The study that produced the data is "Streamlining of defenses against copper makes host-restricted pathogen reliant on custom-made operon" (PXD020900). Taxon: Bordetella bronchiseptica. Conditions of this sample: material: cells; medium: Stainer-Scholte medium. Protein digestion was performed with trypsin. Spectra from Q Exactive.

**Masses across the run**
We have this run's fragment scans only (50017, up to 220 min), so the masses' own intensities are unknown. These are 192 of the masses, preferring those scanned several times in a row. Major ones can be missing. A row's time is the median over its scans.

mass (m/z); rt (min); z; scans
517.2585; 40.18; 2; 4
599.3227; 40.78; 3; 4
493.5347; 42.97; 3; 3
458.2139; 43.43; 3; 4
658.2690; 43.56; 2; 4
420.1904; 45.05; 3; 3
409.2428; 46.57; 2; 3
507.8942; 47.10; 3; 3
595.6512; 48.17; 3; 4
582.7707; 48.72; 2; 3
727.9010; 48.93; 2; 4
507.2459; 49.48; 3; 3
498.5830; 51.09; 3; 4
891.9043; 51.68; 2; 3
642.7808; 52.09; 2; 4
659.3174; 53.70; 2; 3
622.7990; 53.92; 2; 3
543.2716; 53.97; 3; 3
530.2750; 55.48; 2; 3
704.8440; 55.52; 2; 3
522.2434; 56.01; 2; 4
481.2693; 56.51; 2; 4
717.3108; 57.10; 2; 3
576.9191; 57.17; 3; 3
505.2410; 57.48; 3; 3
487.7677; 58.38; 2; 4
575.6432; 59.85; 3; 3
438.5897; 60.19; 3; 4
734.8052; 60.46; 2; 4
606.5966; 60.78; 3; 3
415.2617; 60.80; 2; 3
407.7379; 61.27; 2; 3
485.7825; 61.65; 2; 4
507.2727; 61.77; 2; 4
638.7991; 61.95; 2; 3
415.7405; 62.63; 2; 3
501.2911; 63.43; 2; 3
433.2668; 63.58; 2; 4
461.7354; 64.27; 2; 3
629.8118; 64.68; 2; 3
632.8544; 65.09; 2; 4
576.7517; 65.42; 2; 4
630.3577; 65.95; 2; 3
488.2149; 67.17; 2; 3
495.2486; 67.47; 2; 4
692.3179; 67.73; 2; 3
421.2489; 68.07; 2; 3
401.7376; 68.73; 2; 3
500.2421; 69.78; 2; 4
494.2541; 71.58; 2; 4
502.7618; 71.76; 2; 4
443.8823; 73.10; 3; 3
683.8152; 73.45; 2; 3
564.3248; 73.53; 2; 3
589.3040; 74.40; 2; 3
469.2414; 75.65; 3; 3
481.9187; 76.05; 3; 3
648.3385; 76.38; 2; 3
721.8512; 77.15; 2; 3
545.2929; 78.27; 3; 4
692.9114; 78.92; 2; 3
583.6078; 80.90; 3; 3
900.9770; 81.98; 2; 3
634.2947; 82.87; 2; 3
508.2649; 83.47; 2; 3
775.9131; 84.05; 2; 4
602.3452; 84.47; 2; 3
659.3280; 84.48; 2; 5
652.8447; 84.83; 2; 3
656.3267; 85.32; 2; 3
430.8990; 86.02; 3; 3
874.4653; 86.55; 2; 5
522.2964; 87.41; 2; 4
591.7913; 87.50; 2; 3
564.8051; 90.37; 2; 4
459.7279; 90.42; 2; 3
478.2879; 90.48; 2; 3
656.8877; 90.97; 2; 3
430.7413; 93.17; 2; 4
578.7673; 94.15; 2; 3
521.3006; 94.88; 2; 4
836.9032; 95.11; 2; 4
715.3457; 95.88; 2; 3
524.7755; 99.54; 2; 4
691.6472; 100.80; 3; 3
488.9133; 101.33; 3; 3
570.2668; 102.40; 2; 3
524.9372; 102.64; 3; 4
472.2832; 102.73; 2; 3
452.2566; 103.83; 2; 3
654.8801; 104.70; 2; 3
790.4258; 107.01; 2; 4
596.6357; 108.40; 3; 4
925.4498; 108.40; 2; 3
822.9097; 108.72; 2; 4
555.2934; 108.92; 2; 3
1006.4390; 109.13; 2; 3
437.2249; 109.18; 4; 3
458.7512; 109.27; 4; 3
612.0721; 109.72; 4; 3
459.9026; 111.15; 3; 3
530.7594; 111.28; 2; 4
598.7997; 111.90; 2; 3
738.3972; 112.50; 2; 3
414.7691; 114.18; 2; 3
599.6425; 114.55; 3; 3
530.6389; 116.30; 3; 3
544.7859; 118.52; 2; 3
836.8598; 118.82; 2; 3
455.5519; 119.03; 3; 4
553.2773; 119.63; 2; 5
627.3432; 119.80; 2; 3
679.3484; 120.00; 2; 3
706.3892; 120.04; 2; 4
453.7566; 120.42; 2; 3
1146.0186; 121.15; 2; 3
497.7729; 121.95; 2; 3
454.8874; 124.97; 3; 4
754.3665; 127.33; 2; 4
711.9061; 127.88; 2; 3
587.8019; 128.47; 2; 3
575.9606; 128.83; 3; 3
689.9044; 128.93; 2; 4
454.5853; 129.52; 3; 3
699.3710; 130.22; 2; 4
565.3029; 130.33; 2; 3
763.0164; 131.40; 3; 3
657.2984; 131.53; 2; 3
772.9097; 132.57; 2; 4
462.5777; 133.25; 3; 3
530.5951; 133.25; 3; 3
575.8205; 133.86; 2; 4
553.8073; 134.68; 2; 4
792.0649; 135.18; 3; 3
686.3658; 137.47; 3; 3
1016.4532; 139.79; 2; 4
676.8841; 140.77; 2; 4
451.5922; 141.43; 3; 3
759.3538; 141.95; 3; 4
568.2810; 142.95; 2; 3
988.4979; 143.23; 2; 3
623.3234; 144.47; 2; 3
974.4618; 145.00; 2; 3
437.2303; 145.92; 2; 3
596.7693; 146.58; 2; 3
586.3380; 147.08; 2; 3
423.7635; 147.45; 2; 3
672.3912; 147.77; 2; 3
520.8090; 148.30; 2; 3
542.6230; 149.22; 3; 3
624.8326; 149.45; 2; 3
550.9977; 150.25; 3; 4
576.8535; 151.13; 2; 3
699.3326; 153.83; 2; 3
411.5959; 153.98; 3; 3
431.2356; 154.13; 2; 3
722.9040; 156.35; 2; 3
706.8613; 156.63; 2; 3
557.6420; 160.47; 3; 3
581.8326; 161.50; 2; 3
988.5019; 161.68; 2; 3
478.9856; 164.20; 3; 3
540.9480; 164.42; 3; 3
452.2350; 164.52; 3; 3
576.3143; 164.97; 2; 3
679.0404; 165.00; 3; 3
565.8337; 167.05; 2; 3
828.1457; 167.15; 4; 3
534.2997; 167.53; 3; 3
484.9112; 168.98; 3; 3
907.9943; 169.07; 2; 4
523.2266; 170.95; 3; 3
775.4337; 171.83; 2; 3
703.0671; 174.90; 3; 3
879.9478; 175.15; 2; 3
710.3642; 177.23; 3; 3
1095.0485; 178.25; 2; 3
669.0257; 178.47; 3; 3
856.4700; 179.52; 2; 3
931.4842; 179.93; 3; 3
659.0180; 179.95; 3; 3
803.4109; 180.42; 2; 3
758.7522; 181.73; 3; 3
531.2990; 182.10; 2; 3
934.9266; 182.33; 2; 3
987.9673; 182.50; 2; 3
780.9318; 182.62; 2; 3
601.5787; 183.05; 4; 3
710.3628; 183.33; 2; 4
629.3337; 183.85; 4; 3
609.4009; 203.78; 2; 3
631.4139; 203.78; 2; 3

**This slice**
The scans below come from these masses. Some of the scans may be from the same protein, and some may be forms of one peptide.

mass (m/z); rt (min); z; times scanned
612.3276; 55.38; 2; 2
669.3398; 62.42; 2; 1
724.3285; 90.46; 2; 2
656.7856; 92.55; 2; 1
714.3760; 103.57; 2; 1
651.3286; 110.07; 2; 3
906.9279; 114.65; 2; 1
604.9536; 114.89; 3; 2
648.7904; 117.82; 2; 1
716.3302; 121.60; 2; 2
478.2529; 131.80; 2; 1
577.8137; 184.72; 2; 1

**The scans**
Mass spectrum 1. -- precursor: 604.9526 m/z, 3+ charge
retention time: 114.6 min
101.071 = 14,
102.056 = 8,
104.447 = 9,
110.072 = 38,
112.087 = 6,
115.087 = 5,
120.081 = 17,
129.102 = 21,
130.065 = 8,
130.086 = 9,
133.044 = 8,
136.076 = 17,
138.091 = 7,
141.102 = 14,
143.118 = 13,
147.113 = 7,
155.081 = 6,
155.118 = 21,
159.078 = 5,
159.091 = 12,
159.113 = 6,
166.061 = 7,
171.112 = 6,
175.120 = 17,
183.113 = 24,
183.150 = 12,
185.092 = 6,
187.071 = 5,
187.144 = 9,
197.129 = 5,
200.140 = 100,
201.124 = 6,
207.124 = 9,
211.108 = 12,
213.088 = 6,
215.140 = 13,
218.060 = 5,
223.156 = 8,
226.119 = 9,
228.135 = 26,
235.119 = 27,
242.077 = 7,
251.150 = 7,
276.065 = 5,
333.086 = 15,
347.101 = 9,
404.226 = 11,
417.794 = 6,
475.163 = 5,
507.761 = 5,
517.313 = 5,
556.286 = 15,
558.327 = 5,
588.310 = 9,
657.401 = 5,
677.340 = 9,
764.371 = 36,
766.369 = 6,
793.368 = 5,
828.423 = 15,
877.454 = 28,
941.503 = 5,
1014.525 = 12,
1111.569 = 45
Assignment: NLGC[Carbamidomethyl]DAAPHLSC[Carbamidomethyl]IGATR, probability 99%
Protein: Methylenetetrahydrofolate reductase (metF, A0ABR4RFQ4)
Peak labels: a2 at 200.140 | y10 at 1111.569 | H immonium at 110.072 | y7 at 764.371 | y8 at 877.454 | int(PH) at 235.119 | b2 at 228.135 | int(LS-H2O) at 183.113 | y1 at 175.120 | int(GC[Carbamidomethyl]D) at 333.086 | y10^2 at 556.286 | int(LG-CO) at 143.118 | y9 at 1014.525 | b2-NH3 at 211.108 | y4 at 404.226 | y6 at 677.340 | int(C[Carbamidomethyl]DA) at 347.101 | int(PH-CO) at 207.124 | C(cam) immonium at 133.044 | int(HL-CO) at 223.156 | int(HL) at 251.150 | int(LS) at 201.124 | int(LG) at 171.112 | R-NH3 immonium at 112.087 | int(DA-CO) at 159.078 | y9^2 at 507.761 | y15^2 at 793.368 | int(GC[Carbamidomethyl]) at 218.060 | y5 at 517.313 | int(C[Carbamidomethyl]D) at 276.065 | int(DA) at 187.071

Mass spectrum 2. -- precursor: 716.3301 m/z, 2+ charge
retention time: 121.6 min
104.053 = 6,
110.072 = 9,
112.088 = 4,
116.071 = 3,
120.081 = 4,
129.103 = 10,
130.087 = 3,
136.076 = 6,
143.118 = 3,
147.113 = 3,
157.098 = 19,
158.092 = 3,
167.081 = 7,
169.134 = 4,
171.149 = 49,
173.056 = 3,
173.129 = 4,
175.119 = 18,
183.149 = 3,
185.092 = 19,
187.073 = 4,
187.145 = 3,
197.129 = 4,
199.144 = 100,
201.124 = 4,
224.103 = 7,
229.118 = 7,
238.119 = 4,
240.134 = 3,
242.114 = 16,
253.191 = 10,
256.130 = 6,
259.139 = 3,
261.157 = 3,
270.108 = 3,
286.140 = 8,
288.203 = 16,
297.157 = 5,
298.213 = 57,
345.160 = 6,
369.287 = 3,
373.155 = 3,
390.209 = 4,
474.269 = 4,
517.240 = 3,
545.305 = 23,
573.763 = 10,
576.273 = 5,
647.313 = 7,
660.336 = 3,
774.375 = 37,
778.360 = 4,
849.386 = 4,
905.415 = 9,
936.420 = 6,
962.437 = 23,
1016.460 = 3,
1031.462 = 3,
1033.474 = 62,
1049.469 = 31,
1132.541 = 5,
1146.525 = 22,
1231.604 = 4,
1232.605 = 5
Assignment: GDLPSGMGGDAGELR, probability 99%
Protein: Methylenetetrahydrofolate reductase (metF, A0ABR4RFQ4)
Peak labels: y8 at 774.375 | y11 at 1049.469 | y10 at 962.437 | y5 at 545.305 | y12 at 1146.525 | y1 at 175.119 | int(PSG) at 242.114 | y2 at 288.203 | y12^2 at 573.763 | y9 at 905.415 | b3 at 286.140 | int(PSG-H2O) at 224.103 | M immonium at 104.053 | y4 at 474.269 | R-NH3 immonium at 112.088 | y1-NH3 at 158.092 | y6 at 660.336 | b2 at 173.056 | y11-H2O at 1031.462 | int(PSGM) at 373.155
Likely interfering peptide: VVVVPSAMAGETNR, 2+, precursor 715.38. Ions: b2 at 199.144 | b3 at 298.213 | y3 at 390.209 | y5 at 576.273 | y6 at 647.313 | y8 at 849.386 | y9 at 936.420 | y10 at 1033.474 | y11 at 1132.541 | y12 at 1231.604

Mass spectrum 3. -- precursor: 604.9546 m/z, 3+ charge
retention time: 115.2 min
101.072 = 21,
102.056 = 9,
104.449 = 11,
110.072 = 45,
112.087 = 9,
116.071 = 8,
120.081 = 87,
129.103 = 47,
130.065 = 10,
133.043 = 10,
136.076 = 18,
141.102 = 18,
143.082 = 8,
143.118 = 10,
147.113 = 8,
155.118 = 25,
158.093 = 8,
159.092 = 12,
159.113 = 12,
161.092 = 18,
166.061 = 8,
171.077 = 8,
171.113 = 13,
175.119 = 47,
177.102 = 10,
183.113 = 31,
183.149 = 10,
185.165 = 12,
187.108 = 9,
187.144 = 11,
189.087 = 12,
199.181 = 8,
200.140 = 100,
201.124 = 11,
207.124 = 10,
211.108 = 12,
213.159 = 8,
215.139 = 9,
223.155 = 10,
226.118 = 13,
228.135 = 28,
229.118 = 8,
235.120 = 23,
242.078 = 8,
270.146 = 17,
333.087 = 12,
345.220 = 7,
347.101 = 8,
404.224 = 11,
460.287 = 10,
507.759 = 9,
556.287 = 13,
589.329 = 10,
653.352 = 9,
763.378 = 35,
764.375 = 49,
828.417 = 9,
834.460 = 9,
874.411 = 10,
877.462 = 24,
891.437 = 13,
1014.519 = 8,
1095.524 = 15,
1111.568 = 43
Same precursor as scan 1. Recurring here: that scan's y1, y4, y7, y8, y9, y9^2, y10 and y10^2.
Assignment: NLGC[Carbamidomethyl]DAAPHLSC[Carbamidomethyl]IGATR, probability 90%
Protein: Methylenetetrahydrofolate reductase (metF, A0ABR4RFQ4)
Peak labels: a2 at 200.140 | y7 at 764.375 | y1 at 175.119 | H immonium at 110.072 | y10 at 1111.568 | b2 at 228.135 | y8 at 877.462 | y10^2 at 556.287 | b2-NH3 at 211.108 | int(GC[Carbamidomethyl]D) at 333.087 | y4 at 404.224 | C(cam) immonium at 133.043 | R-NH3 immonium at 112.087 | y9^2 at 507.759 | y9 at 1014.519 | y1-NH3 at 158.093 | int(C[Carbamidomethyl]DA) at 347.101

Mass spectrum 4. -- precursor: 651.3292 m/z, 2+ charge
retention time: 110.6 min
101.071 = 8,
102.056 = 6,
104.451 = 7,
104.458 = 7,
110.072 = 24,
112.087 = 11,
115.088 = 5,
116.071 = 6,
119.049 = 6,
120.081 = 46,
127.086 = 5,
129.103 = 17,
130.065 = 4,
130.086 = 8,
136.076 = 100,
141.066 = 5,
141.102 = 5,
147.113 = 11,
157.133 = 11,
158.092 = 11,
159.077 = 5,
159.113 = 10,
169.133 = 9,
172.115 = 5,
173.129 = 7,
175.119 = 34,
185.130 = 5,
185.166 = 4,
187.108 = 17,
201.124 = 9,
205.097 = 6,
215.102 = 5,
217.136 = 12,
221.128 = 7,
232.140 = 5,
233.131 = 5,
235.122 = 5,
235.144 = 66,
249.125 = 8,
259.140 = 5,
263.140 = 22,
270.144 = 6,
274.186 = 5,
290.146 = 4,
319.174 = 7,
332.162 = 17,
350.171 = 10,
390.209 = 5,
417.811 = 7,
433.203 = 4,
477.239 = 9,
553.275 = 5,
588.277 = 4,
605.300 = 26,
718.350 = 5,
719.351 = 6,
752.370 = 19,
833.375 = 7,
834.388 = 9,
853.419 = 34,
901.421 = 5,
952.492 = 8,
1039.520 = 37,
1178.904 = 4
Assignment: YVSVTFGAGGSTR, probability 99%
Protein: Methylenetetrahydrofolate reductase (metF, A0ABR4RFQ4)
Peak labels: Y immonium at 136.076 | a2 at 235.144 | F immonium at 120.081 | y11 at 1039.520 | y9 at 853.419 | y1 at 175.119 | y7 at 605.300 | b2 at 263.140 | y8 at 752.370 | int(VS) at 187.108 | b3-H2O at 332.162 | R-NH3 immonium at 112.087 | y1-NH3 at 158.092 | b3 at 350.171 | int(VS-CO) at 159.113 | int(VT) at 201.124 | y5 at 477.239 | int(TF) at 249.125 | y10 at 952.492 | int(TF-CO) at 221.128 | int(VT-CO) at 173.129 | int(FG) at 205.097 | y2-NH3 at 259.140 | y7-NH3 at 588.277

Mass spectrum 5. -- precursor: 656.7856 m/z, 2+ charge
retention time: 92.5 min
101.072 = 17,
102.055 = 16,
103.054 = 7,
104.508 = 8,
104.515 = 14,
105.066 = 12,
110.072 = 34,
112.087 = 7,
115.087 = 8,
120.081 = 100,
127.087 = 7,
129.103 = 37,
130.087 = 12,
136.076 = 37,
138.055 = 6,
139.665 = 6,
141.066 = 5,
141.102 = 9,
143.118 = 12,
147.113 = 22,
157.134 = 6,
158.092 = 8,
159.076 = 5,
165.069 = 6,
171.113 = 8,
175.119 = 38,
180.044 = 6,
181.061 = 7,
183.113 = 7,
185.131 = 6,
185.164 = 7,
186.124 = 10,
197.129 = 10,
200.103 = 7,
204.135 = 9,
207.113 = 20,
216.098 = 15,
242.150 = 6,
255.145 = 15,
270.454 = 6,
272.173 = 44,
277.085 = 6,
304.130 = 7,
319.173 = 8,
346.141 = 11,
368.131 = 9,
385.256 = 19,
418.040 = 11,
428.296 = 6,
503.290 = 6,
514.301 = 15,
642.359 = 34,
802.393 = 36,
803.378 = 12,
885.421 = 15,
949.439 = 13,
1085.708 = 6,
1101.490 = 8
Assignment: FSEM[Oxidation]C[Carbamidomethyl]GAEIPR, probability 99%
Protein: Methylenetetrahydrofolate reductase (metF, A0ABR4RFQ4)
Peak labels: F immonium at 120.081 | y2 at 272.173 | y1 at 175.119 | y7 at 802.393 | y6 at 642.359 | a2 at 207.113 | y3 at 385.256 | E immonium at 102.055 | y2-NH3 at 255.145 | y4 at 514.301 | y8 at 949.439 | b3-H2O at 346.141 | y1-NH3 at 158.092 | R-NH3 immonium at 112.087 | int(EM[Oxidation]) at 277.085

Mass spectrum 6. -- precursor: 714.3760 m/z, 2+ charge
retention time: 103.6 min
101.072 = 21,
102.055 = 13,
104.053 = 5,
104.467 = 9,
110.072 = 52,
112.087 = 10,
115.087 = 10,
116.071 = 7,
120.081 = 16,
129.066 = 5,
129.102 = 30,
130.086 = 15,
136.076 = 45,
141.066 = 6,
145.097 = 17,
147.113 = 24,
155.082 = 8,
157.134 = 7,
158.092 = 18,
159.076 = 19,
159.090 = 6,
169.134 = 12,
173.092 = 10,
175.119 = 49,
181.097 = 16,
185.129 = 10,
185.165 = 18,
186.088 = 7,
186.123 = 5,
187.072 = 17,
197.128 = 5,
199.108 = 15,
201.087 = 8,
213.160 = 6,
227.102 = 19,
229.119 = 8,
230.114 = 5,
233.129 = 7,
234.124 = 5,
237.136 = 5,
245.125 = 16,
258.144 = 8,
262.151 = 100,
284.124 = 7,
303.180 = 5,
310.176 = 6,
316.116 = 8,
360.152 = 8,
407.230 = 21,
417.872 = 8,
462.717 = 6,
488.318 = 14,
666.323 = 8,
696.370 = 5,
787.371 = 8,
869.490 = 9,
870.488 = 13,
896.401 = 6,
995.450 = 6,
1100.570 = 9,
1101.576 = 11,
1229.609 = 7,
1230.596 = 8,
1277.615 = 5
Assignment: no peptide assigned

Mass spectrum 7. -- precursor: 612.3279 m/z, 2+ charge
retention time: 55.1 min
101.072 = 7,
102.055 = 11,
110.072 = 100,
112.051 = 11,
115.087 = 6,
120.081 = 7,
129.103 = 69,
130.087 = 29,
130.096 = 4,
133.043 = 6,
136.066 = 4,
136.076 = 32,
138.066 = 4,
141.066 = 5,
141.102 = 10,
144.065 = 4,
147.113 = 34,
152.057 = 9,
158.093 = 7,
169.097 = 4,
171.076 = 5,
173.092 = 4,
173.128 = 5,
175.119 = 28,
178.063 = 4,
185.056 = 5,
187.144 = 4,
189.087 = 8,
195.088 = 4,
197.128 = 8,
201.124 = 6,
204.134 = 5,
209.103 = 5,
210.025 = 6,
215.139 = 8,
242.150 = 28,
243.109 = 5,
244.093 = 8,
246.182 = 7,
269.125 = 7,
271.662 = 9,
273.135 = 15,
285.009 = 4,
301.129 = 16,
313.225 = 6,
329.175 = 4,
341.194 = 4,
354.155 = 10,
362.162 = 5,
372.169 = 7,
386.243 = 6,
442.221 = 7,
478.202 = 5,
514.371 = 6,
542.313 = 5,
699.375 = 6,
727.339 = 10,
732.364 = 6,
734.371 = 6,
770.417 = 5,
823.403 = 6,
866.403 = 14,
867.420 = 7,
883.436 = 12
Assignment: AGLVPEDRPNR, probability 99%
Protein: Permease family protein (L490_2843, A0ABR4RD05)
Peak labels: b3 at 242.150 | y1 at 175.119 | y7-NH3 at 866.403 | y7 at 883.436 | E immonium at 102.055 | a2 at 101.072 | y7^2 at 442.221 | y1-NH3 at 158.093 | y4 at 542.313 | y5^2 at 329.175

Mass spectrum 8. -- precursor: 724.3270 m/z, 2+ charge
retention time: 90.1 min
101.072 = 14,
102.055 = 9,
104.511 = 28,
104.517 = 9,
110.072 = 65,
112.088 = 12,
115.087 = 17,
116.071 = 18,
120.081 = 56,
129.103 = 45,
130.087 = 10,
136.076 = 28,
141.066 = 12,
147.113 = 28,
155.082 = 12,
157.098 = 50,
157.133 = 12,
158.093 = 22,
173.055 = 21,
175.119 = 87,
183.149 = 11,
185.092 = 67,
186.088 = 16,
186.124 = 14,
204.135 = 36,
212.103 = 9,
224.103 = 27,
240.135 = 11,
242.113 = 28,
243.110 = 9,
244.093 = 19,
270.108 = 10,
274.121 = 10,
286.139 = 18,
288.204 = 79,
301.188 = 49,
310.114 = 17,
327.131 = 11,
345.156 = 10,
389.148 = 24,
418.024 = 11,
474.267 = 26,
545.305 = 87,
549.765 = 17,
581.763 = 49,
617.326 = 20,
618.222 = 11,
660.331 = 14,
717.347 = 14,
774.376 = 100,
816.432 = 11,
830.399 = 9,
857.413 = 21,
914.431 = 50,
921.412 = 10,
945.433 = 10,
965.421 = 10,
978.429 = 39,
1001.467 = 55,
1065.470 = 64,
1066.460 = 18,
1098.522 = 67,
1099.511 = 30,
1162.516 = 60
Compared with scan 2, the neutral mass is about 15.99 Da heavier. Recurring here: that scan's b2, b3, y1, y2, y4, y5, y6 and y8. Shifted by that mass, divided by the ion's charge: scan 2's y9 to 921.412, y10 to 978.429, y11 to 1065.470, y12 to 1162.516, y12^2 to 581.763.
Assignment: GDLPSGM[Oxidation]GGDAGELR, probability 99%
Protein: Methylenetetrahydrofolate reductase (metF, A0ABR4RFQ4)
Peak labels: y8 at 774.376 | y5 at 545.305 | y1 at 175.119 | y2 at 288.204 | y12-CH4SO at 1098.522 | y11 at 1065.470 | y12 at 1162.516 | y11-CH4SO at 1001.467 | y10-CH4SO at 914.431 | y12^2 at 581.763 | y10 at 978.429 | int(PSG) at 242.113 | int(PSG-H2O) at 224.103 | y4 at 474.267 | int(PSGM[Oxidation]) at 389.148 | y1-NH3 at 158.093 | b2 at 173.055 | y9-CH4SO at 857.413 | int(GDA) at 244.093 | b3 at 286.139 | y12-CH4SO^2 at 549.765 | y7 at 717.347 | y6 at 660.331 | R-NH3 immonium at 112.088 | y9 at 921.412 | E immonium at 102.055

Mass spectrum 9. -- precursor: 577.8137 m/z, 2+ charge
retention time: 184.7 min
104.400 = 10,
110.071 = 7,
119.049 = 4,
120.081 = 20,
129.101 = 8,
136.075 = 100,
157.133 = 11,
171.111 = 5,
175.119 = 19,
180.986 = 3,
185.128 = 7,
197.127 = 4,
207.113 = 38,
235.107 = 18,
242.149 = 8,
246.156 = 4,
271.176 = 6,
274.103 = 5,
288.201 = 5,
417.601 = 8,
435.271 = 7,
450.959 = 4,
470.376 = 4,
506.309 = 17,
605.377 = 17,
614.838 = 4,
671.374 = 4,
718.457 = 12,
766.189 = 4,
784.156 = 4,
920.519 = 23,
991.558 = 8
Assignment: YASDLVAFIR, probability 99%
Protein: Methylenetetrahydrofolate reductase (metF, A0ABR4RFQ4)
Peak labels: Y immonium at 136.075 | a2 at 207.113 | y8 at 920.519 | F immonium at 120.081 | y1 at 175.119 | b2 at 235.107 | y5 at 605.377 | y4 at 506.309 | y6 at 718.457 | y9 at 991.558 | y3 at 435.271 | y2-NH3 at 271.176 | int(VA) at 171.111 | int(ASD) at 274.103 | y2 at 288.201

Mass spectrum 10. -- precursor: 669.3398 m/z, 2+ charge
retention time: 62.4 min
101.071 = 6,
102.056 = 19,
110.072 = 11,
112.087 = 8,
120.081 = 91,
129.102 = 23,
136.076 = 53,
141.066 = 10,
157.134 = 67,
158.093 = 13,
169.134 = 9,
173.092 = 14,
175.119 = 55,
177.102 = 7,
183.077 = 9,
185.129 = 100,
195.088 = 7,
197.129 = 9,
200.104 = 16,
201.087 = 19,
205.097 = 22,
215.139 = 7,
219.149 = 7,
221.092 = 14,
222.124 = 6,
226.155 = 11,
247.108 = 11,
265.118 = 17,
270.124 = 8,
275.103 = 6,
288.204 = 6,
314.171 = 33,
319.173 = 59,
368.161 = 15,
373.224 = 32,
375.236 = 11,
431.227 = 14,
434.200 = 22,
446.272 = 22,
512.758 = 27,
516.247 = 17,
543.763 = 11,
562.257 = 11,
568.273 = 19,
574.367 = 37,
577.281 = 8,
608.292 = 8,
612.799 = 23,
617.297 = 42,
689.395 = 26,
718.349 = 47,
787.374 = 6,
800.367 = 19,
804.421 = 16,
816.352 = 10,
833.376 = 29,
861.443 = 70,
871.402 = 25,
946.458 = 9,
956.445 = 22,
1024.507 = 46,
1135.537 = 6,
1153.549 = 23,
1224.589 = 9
Assignment: LAEYGDDKASIR, probability 99%
Protein: Methylenetetrahydrofolate reductase (metF, A0ABR4RFQ4)
Peak labels: b2 at 185.129 | y8 at 861.443 | a2 at 157.134 | y1 at 175.119 | Y immonium at 136.076 | y9 at 1024.507 | y5 at 574.367 | b3 at 314.171 | y9^2 at 512.758 | y6 at 689.395 | y11^2 at 612.799 | y10 at 1153.549 | y4 at 446.272 | int(AE) at 201.087 | E immonium at 102.056 | y10-H2O^2 at 568.273 | b5-H2O at 516.247 | y7 at 804.421 | int(YG) at 221.092 | int(AE-CO) at 173.092 | y8^2 at 431.227 | y1-NH3 at 158.093 | y3 at 375.236 | int(AE-H2O) at 183.077 | y11 at 1224.589 | y10^2 at 577.281 | R-NH3 immonium at 112.087 | y2 at 288.204 | y10-H2O at 1135.537

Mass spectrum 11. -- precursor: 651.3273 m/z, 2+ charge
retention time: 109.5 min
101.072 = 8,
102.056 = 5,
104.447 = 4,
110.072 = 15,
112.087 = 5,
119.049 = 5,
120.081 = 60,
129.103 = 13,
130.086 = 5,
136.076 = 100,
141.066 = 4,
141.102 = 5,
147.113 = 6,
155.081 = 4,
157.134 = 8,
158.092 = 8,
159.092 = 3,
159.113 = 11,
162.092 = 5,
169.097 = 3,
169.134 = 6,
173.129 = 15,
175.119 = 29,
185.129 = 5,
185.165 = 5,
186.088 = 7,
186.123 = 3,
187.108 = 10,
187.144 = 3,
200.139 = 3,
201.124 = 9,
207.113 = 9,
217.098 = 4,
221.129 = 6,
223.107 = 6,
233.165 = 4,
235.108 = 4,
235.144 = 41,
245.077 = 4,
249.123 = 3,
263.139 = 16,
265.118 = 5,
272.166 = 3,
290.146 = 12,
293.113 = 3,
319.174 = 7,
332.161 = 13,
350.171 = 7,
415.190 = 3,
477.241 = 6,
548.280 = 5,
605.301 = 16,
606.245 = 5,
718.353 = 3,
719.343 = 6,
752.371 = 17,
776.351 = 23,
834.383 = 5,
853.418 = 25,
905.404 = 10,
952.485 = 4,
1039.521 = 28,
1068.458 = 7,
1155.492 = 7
Same precursor as scan 4. The peaks in common include that scan's b3, y1, y5, y7, y8, y9, y10 and y11.
Assignment: YVSVTFGAGGSTR, probability 99%
Protein: Methylenetetrahydrofolate reductase (metF, A0ABR4RFQ4)
Peak labels: Y immonium at 136.076 | F immonium at 120.081 | a2 at 235.144 | y1 at 175.119 | y11 at 1039.521 | y9 at 853.418 | y8 at 752.371 | y7 at 605.301 | b2 at 263.139 | int(VT-CO) at 173.129 | b3-H2O at 332.161 | int(VS-CO) at 159.113 | int(VS) at 187.108 | int(VT) at 201.124 | y1-NH3 at 158.092 | b3 at 350.171 | int(GAG) at 186.088 | y5 at 477.241 | int(TF-CO) at 221.129 | y6 at 548.280 | R-NH3 immonium at 112.087 | y10 at 952.485 | int(TF) at 249.123 | int(VS-H2O) at 169.097
Likely interfering peptide: FSYEGLNSDDR, 2+, precursor 651.78. Ions: b2 at 235.108 | y2 at 290.146 | y5 at 606.245 | y7 at 776.351 | y9 at 1068.458 | y10 at 1155.492

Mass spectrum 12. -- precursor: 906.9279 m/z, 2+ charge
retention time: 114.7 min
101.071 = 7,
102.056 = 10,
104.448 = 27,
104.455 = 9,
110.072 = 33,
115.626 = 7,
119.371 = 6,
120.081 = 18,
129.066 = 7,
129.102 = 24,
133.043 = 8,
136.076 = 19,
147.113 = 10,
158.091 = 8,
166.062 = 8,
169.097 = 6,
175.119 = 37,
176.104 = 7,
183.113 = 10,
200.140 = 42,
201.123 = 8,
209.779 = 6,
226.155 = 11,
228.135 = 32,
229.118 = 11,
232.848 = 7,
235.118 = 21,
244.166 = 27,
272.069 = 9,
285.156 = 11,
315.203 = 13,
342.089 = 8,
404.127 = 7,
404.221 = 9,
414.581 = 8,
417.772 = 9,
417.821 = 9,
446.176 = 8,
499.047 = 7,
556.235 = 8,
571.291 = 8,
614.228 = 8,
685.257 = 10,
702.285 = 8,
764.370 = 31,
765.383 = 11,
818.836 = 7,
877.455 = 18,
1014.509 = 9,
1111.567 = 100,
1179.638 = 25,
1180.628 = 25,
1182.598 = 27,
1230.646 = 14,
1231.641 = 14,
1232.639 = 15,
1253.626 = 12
The same neutral mass as scan 3, at another charge. Shared peaks include that scan's b2, y1, y4, y7, y8, y9 and y10.
Assignment: NLGC[Carbamidomethyl]DAAPHLSC[Carbamidomethyl]IGATR, probability 99%
Protein: Methylenetetrahydrofolate reductase (metF, A0ABR4RFQ4)
Peak labels: y10 at 1111.567 | a2 at 200.140 | y1 at 175.119 | H immonium at 110.072 | b2 at 228.135 | y7 at 764.370 | y11 at 1182.598 | int(PH) at 235.118 | y8 at 877.455 | y12 at 1253.626 | b3 at 285.156 | int(LS-H2O) at 183.113 | b7-NH3 at 685.257 | y9 at 1014.509 | y4 at 404.221 | b6-NH3 at 614.228 | C(cam) immonium at 133.043 | b7 at 702.285 | y1-NH3 at 158.091 | int(LS) at 201.123 | int(GA) at 129.066 | int(GA-CO) at 101.071 | int(AP) at 169.097

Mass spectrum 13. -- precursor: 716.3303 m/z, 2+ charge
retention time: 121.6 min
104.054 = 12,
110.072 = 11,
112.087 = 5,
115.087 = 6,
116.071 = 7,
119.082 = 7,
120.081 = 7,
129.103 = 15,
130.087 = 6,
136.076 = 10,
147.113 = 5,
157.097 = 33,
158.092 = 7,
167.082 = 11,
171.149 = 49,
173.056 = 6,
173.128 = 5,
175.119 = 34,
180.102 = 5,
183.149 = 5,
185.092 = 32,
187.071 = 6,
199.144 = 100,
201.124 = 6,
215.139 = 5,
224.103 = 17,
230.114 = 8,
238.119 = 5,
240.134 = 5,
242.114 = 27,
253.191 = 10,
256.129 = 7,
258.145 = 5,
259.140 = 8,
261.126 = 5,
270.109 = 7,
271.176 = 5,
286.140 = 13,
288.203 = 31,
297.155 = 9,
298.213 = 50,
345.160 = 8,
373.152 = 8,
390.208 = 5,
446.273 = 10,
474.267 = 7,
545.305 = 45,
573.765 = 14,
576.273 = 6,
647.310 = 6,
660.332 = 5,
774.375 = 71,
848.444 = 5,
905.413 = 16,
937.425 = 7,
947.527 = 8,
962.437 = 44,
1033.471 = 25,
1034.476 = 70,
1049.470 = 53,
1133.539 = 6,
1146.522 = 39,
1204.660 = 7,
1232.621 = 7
The same precursor as scan 2 and at about the same time. Shared peaks include scan 2's y5, y6, y8, y9, y10, y11, y12 and y12^2.
Assignment: GDLPSGMGGDAGELR, probability 99%
Protein: Methylenetetrahydrofolate reductase (metF, A0ABR4RFQ4)
Peak labels: y8 at 774.375 | y11 at 1049.470 | y5 at 545.305 | y10 at 962.437 | y12 at 1146.522 | y1 at 175.119 | y2 at 288.203 | int(PSG) at 242.114 | int(PSG-H2O) at 224.103 | y9 at 905.413 | y12^2 at 573.765 | b3 at 286.140 | M immonium at 104.054 | int(PSGM) at 373.152 | y4 at 474.267 | y1-NH3 at 158.092 | b2 at 173.056 | y6 at 660.332 | y2-NH3 at 271.176 | a3 at 258.145 | R-NH3 immonium at 112.087
Likely interfering peptide: VVVVPSAMAGETNR, 2+, precursor 715.38. Ions: b2 at 199.144 | b3 at 298.213 | y3 at 390.208 | y5 at 576.273 | y6 at 647.310 | y10 at 1033.471

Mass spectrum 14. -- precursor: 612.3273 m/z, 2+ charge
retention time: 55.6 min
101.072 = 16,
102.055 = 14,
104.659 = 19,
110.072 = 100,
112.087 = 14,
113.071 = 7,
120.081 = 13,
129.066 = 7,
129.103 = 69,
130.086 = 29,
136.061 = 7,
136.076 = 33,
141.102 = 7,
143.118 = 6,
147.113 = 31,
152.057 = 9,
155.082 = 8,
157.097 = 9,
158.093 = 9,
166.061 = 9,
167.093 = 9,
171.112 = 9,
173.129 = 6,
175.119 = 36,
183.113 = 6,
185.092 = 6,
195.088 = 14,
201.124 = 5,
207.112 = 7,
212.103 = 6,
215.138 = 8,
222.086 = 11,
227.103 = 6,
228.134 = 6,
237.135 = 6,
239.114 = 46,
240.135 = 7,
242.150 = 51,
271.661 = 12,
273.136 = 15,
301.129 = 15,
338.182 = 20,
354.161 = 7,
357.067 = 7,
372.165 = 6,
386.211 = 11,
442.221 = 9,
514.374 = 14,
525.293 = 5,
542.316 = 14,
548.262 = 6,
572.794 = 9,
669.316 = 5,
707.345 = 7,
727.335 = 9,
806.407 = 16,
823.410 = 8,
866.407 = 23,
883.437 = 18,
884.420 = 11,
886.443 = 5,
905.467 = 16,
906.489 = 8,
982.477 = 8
The same precursor as scan 7. Shared peaks include scan 7's b3, y1, y4, y7 and y7^2.
Assignment: AGLVPEDRPNR, probability 99%
Protein: Permease family protein (L490_2843, A0ABR4RD05)
Peak labels: b3 at 242.150 | y1 at 175.119 | y7-NH3 at 866.407 | y7 at 883.437 | a2 at 101.072 | E immonium at 102.055 | y4 at 542.316 | R-NH3 immonium at 112.087 | y3 at 386.211 | y7^2 at 442.221 | y1-NH3 at 158.093 | b2 at 129.066 | y4-NH3 at 525.293

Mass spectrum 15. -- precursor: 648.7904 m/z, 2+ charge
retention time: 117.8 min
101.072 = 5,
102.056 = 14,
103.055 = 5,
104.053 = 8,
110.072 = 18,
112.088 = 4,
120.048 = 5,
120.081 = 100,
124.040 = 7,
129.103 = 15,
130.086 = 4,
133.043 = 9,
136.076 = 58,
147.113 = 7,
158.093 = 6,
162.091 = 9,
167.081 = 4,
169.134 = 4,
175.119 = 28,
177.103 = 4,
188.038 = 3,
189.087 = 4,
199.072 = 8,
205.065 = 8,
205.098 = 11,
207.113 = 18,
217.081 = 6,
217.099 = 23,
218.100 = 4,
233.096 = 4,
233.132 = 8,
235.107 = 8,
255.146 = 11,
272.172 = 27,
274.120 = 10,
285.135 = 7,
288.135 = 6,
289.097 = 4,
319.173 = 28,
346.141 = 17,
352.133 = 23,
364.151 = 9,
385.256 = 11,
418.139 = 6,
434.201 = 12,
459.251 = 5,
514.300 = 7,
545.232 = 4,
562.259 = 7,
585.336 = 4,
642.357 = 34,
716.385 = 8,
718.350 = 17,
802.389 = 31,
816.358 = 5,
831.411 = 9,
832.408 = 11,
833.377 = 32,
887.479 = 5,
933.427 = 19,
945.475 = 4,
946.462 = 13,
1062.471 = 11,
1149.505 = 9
Relative to scan 5, this peptide measures about 15.99 Da lighter. The peaks in common include scan 5's y1, y2, y3, y4, y6 and y7. Shifted by that mass: scan 5's y8 to 933.427.
Assignment: FSEMC[Carbamidomethyl]GAEIPR, probability 99%
Protein: Methylenetetrahydrofolate reductase (metF, A0ABR4RFQ4)
Peak labels: F immonium at 120.081 | y6 at 642.357 | y7 at 802.389 | y1 at 175.119 | y2 at 272.172 | b2-H2O at 217.099 | y8 at 933.427 | a2 at 207.113 | b3-H2O at 346.141 | E immonium at 102.056 | y3 at 385.256 | y2-NH3 at 255.146 | y9 at 1062.471 | C(cam) immonium at 133.043 | y10 at 1149.505 | b3 at 364.151 | M immonium at 104.053 | b2 at 235.107 | int(SE-H2O) at 199.072 | y4 at 514.300 | int(SE) at 217.081 | y1-NH3 at 158.093 | int(C[Carbamidomethyl]GAE) at 418.139 | y5 at 585.336 | int(SE-CO) at 189.087 | b2-H2O 13C at 218.100 | int(C[Carbamidomethyl]GA) at 289.097 | R-NH3 immonium at 112.088

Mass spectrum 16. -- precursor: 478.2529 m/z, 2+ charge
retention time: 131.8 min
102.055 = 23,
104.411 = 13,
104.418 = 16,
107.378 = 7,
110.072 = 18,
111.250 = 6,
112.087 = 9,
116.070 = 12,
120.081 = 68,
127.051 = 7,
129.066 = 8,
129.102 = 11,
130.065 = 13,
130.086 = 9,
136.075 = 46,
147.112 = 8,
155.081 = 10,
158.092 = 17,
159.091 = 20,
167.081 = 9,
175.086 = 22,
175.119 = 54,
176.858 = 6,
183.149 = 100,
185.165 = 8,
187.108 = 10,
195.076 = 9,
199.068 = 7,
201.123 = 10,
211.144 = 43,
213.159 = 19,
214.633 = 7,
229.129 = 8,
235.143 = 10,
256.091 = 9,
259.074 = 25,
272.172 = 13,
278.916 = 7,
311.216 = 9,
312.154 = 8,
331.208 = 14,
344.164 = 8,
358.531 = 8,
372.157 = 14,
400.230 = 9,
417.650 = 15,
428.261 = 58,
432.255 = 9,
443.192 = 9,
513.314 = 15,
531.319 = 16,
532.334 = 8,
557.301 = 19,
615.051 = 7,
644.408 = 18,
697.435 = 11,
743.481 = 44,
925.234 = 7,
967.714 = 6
Assignment: [Gln->pyro-Glu]-QM[Oxidation]LAIQPR, probability 99%
Protein: Methylenetetrahydrofolate reductase (metF, A0ABR4RFQ4)
Peak labels: y1 at 175.119 | b2 at 259.074 | y1-NH3 at 158.092 | y4 at 513.314 | b3 at 372.157 | y2 at 272.172 | y6 at 697.435 | b2-CH4SO at 195.076 | R-NH3 immonium at 112.087 | y3 at 400.230 | b4 at 443.192 | a3 at 344.164

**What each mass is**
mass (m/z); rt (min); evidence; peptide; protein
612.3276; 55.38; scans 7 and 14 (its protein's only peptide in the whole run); AGLVPEDRPNR; Permease family protein (A0ABR4RD05) (rests on one peptide)
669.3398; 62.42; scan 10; LAEYGDDKASIR; metF
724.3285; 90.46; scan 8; GDLPSGM[Oxidation]GGDAGELR; metF
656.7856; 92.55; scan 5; FSEM[Oxidation]C[Carbamidomethyl]GAEIPR; metF
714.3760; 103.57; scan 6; unassigned; -
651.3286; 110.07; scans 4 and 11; YVSVTFGAGGSTR; metF
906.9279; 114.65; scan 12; NLGC[Carbamidomethyl]DAAPHLSC[Carbamidomethyl]IGATR; metF
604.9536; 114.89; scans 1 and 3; NLGC[Carbamidomethyl]DAAPHLSC[Carbamidomethyl]IGATR; metF
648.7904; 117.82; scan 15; FSEMC[Carbamidomethyl]GAEIPR; metF
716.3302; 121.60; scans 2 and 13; GDLPSGMGGDAGELR; metF
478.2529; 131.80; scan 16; [Gln->pyro-Glu]-QM[Oxidation]LAIQPR; metF
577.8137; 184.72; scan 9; YASDLVAFIR; metF

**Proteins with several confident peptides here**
- Scans 1, 2, 3, 4, 5, 8, 9, 10, 11, 12, 13, 15 and 16: 7 peptides of Methylenetetrahydrofolate reductase (metF, A0ABR4RFQ4). These scans cover residues 31-51, 63-79, 102-126, 211-221 and 227-238 of its 280 residues.